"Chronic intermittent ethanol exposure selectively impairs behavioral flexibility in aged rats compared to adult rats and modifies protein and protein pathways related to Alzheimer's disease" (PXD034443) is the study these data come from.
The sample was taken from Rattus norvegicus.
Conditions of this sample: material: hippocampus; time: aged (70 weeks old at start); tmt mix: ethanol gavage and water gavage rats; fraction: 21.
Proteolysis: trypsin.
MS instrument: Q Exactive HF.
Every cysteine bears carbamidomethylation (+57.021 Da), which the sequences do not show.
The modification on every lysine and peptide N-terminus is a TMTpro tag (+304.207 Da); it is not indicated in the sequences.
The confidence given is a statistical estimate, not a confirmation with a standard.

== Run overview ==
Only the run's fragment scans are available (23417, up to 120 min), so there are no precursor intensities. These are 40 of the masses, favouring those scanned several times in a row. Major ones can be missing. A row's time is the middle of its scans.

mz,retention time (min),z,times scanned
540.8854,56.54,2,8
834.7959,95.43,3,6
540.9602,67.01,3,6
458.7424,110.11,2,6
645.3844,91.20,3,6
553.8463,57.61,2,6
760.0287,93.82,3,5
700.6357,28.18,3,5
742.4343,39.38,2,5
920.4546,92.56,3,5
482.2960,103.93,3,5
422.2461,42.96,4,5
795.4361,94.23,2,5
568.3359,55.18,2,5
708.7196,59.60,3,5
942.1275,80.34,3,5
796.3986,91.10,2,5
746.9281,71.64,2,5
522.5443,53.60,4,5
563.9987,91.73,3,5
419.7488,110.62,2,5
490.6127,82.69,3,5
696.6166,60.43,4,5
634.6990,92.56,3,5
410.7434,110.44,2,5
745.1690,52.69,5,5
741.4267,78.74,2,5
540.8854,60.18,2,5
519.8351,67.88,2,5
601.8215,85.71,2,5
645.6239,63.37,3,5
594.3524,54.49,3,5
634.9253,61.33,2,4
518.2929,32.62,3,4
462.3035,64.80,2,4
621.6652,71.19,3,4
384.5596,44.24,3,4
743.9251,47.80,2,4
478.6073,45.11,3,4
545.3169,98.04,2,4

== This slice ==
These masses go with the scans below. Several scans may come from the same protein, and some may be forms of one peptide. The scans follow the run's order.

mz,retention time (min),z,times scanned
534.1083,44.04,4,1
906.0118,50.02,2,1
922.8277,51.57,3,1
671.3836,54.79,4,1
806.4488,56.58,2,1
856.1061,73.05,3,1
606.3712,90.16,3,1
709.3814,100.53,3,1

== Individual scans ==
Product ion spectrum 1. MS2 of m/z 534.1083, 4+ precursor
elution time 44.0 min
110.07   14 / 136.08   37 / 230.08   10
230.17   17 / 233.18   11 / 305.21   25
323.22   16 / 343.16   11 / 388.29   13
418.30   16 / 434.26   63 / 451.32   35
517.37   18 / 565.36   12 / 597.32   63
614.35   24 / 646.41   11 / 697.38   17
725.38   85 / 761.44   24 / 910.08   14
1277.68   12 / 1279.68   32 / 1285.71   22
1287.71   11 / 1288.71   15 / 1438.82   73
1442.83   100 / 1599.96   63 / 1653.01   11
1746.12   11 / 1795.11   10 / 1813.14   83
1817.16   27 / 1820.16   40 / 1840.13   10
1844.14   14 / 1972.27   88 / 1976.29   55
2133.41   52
What it could be:
- KTIEGLKK, probability 60%
Peaks accounted for: 451.32 y(1) | 2133.41 prec | 305.21 whole tag

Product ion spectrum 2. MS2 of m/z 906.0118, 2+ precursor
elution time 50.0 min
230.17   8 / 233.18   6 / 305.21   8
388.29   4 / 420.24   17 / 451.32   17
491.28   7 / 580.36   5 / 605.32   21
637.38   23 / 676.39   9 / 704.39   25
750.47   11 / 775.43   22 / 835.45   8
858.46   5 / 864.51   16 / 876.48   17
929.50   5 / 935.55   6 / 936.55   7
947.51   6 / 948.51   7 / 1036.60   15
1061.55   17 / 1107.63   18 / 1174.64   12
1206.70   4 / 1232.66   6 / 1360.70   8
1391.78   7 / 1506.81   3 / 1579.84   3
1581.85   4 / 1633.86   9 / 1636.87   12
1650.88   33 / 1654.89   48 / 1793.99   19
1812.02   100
What it could be:
- DANVATANLGEK, probability 99%
Peaks accounted for: 451.32 y(1) | 580.36 y(2) | 637.38 y(3) | 750.47 y(4) | 864.51 y(5) | 935.55 y(6) | 1036.60 y(7) | 1107.63 y(8) | 1206.70 y(9) | 1391.78 y(11) | 420.24 b(1) | 491.28 b(2) | 605.32 b(3) | 704.39 b(4) | 775.43 b(5) | 876.48 b(6) | 947.51 b(7) | 1061.55 b(8) | 1174.64 b(9) | 1360.70 b(11) | 858.46 b(6)-H2O | 929.50 b(7)-H2O | 676.39 a(4) | 305.21 whole tag | 936.55 y(6) isotope | 948.51 b(7) isotope

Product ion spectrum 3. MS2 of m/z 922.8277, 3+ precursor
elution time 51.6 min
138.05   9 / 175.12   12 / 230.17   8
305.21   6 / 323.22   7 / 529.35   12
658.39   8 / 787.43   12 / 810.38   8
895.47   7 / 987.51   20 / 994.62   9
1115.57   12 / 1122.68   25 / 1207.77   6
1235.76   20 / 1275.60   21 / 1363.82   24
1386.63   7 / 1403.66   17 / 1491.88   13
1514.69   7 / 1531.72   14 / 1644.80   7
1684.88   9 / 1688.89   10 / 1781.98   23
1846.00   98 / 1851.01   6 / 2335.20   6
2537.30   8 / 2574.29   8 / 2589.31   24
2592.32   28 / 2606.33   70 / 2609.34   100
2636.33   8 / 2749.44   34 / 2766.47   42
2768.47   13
What it could be:
- QKEQLQQCQAEEEAGLLR, probability 99%
Peaks accounted for: 175.12 y(1) | 529.35 y(5) | 658.39 y(6) | 787.43 y(7) | 987.51 y(9) | 1115.57 y(10) | 1275.60 y(11) | 1403.66 y(12) | 1531.72 y(13) | 1644.80 y(14) | 994.62 b(3) | 1122.68 b(4) | 1235.76 b(5) | 1363.82 b(6) | 1491.88 b(7) | 1851.01 b(10) | 1386.63 y(12)-NH3 | 1514.69 y(13)-NH3 | 1207.77 a(5) | 2766.47 prec | 305.21 whole tag

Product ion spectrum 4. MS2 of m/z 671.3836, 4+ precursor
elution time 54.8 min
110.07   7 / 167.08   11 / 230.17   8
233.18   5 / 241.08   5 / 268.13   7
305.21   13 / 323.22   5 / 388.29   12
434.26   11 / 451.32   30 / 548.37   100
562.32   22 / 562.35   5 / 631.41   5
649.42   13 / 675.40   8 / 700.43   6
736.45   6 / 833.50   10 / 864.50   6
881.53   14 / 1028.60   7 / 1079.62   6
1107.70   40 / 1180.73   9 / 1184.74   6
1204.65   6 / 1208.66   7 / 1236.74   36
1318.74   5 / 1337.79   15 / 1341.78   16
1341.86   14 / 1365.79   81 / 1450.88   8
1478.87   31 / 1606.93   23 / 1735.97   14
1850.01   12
What it could be:
- EQLKEELQENPSTPK, probability 99%
Peaks accounted for: 451.32 y(1) | 548.37 y(2) | 649.42 y(3) | 736.45 y(4) | 833.50 y(5) | 1204.65 y(8) | 434.26 b(1) | 562.32 b(2) | 675.40 b(3) | 1107.70 b(4) | 1236.74 b(5) | 1365.79 b(6) | 1478.87 b(7) | 1606.93 b(8) | 1735.97 b(9) | 1850.01 b(10) | 631.41 y(3)-H2O | 1337.79 a(6) | 1450.88 a(7) | 562.35 KE internal | 305.21 whole tag

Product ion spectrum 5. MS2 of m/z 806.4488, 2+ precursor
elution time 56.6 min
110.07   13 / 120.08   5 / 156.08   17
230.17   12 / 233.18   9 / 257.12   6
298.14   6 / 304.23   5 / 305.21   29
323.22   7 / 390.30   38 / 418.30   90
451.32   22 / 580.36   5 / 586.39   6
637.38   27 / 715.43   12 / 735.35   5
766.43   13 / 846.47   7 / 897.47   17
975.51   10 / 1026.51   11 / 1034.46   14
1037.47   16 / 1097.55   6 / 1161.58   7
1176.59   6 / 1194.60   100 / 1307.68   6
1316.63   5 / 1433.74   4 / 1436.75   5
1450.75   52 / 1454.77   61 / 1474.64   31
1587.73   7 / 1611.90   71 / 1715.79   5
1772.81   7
What it could be:
- LPAEMEGEK, probability 99%
Peaks accounted for: 451.32 y(1) | 580.36 y(2) | 637.38 y(3) | 766.43 y(4) | 897.47 y(5) | 1026.51 y(6) | 1097.55 y(7) | 1194.60 y(8) | 418.30 b(1) | 586.39 b(3) | 715.43 b(4) | 846.47 b(5) | 975.51 b(6) | 1161.58 b(8) | 1176.59 y(8)-H2O | 390.30 a(1) | 1611.90 prec | 298.14 PAE internal | 305.21 whole tag

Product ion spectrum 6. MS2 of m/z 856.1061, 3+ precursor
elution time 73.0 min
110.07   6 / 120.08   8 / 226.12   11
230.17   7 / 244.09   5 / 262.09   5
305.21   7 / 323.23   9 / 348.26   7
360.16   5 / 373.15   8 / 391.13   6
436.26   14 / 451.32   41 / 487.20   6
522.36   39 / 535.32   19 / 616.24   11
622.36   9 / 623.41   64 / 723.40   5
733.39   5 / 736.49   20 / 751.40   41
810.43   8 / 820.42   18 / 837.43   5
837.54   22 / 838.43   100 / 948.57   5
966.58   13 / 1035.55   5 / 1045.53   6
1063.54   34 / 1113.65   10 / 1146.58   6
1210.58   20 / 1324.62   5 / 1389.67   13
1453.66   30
What it could be:
- MVSESPQM[Oxidation]NEFETLTAK, probability 99%
Peaks accounted for: 451.32 y(1) | 522.36 y(2) | 623.41 y(3) | 736.49 y(4) | 837.54 y(5) | 966.58 y(6) | 1113.65 y(7) | 436.26 b(1) | 535.32 b(2) | 622.36 b(3) | 751.40 b(4) | 838.43 b(5) | 1063.54 b(7) | 1210.58 b(8) | 1324.62 b(9) | 1453.66 b(10) | 948.57 y(6)-H2O | 733.39 b(4)-H2O | 820.42 b(5)-H2O | 1045.53 b(7)-H2O | 1146.58 b(8)-CH4SO | 1389.67 b(10)-CH4SO | 723.40 a(4) | 810.43 a(5) | 1035.55 a(7) | 226.12 PQ internal | 244.09 NE internal | 262.09 M[Oxidation]N internal | 373.15 PQM[Oxidation] internal | 391.13 M[Oxidation]NE internal | 487.20 PQM[Oxidation]N internal | 616.24 PQM[Oxidation]NE internal | 120.08 imm. F | 305.21 whole tag

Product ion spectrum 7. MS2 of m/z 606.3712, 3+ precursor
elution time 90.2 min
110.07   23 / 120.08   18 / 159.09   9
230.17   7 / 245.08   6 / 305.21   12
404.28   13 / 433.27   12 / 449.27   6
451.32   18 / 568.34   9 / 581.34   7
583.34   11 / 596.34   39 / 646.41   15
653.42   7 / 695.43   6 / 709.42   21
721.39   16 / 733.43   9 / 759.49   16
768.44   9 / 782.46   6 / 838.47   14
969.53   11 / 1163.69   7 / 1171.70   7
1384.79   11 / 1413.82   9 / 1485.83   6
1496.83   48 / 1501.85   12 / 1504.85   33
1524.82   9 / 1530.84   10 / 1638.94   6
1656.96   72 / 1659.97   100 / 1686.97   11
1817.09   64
What it could be: none found

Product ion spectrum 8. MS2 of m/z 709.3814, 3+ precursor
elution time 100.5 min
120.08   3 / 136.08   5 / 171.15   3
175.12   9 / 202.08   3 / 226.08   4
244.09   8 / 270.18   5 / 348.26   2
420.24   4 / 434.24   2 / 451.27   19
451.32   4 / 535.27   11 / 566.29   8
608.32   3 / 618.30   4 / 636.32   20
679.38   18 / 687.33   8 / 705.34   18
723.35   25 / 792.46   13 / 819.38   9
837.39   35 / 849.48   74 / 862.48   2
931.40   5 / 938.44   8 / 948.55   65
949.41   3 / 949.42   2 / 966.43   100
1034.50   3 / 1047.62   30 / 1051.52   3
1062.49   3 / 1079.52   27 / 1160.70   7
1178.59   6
What it could be:
- DDTSNELVVGIIDYIR, probability 99%
Peaks accounted for: 175.12 y(1) | 451.27 y(3) | 566.29 y(4) | 679.38 y(5) | 792.46 y(6) | 849.48 y(7) | 948.55 y(8) | 1047.62 y(9) | 1160.70 y(10) | 420.24 b(1) | 535.27 b(2) | 636.32 b(3) | 723.35 b(4) | 837.39 b(5) | 966.43 b(6) | 1079.52 b(7) | 1178.59 b(8) | 434.24 y(3)-NH3 | 618.30 b(3)-H2O | 705.34 b(4)-H2O | 819.38 b(5)-H2O | 949.41 b(6)-NH3 | 1062.49 b(7)-NH3 | 608.32 a(3) | 938.44 a(6) | 1051.52 a(7) | 202.08 SN internal | 226.08 NE-H2O internal | 244.09 NE internal | 136.08 imm. Y

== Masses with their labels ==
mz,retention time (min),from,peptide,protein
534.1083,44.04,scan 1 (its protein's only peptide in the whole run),KTIEGLKK (uncertain),"Zfp512, if the peptide is right (rests on one peptide)"
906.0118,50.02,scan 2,DANVATANLGEK,Chgb
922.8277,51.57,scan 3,QKEQLQQCQAEEEAGLLR,Taok2 (or a close relative)
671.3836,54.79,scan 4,EQLKEELQENPSTPK,Taok2 (or a close relative)
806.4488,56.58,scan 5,LPAEMEGEK,Thg1l
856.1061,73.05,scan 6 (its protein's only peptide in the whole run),MVSESPQM[Oxidation]NEFETLTAK,Kif21a (rests on one peptide)
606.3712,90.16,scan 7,unknown,-
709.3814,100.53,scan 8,DDTSNELVVGIIDYIR,Pikfyve

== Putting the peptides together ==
- Scans 3 and 4: 2 peptides of Isoform 2 of Serine/threonine-protein kinase TAO2 (Taok2, Q9JLS3-2). These scans cover residues 600-614 and 624-641 of its 1056 residues. Each could also come from a close relative.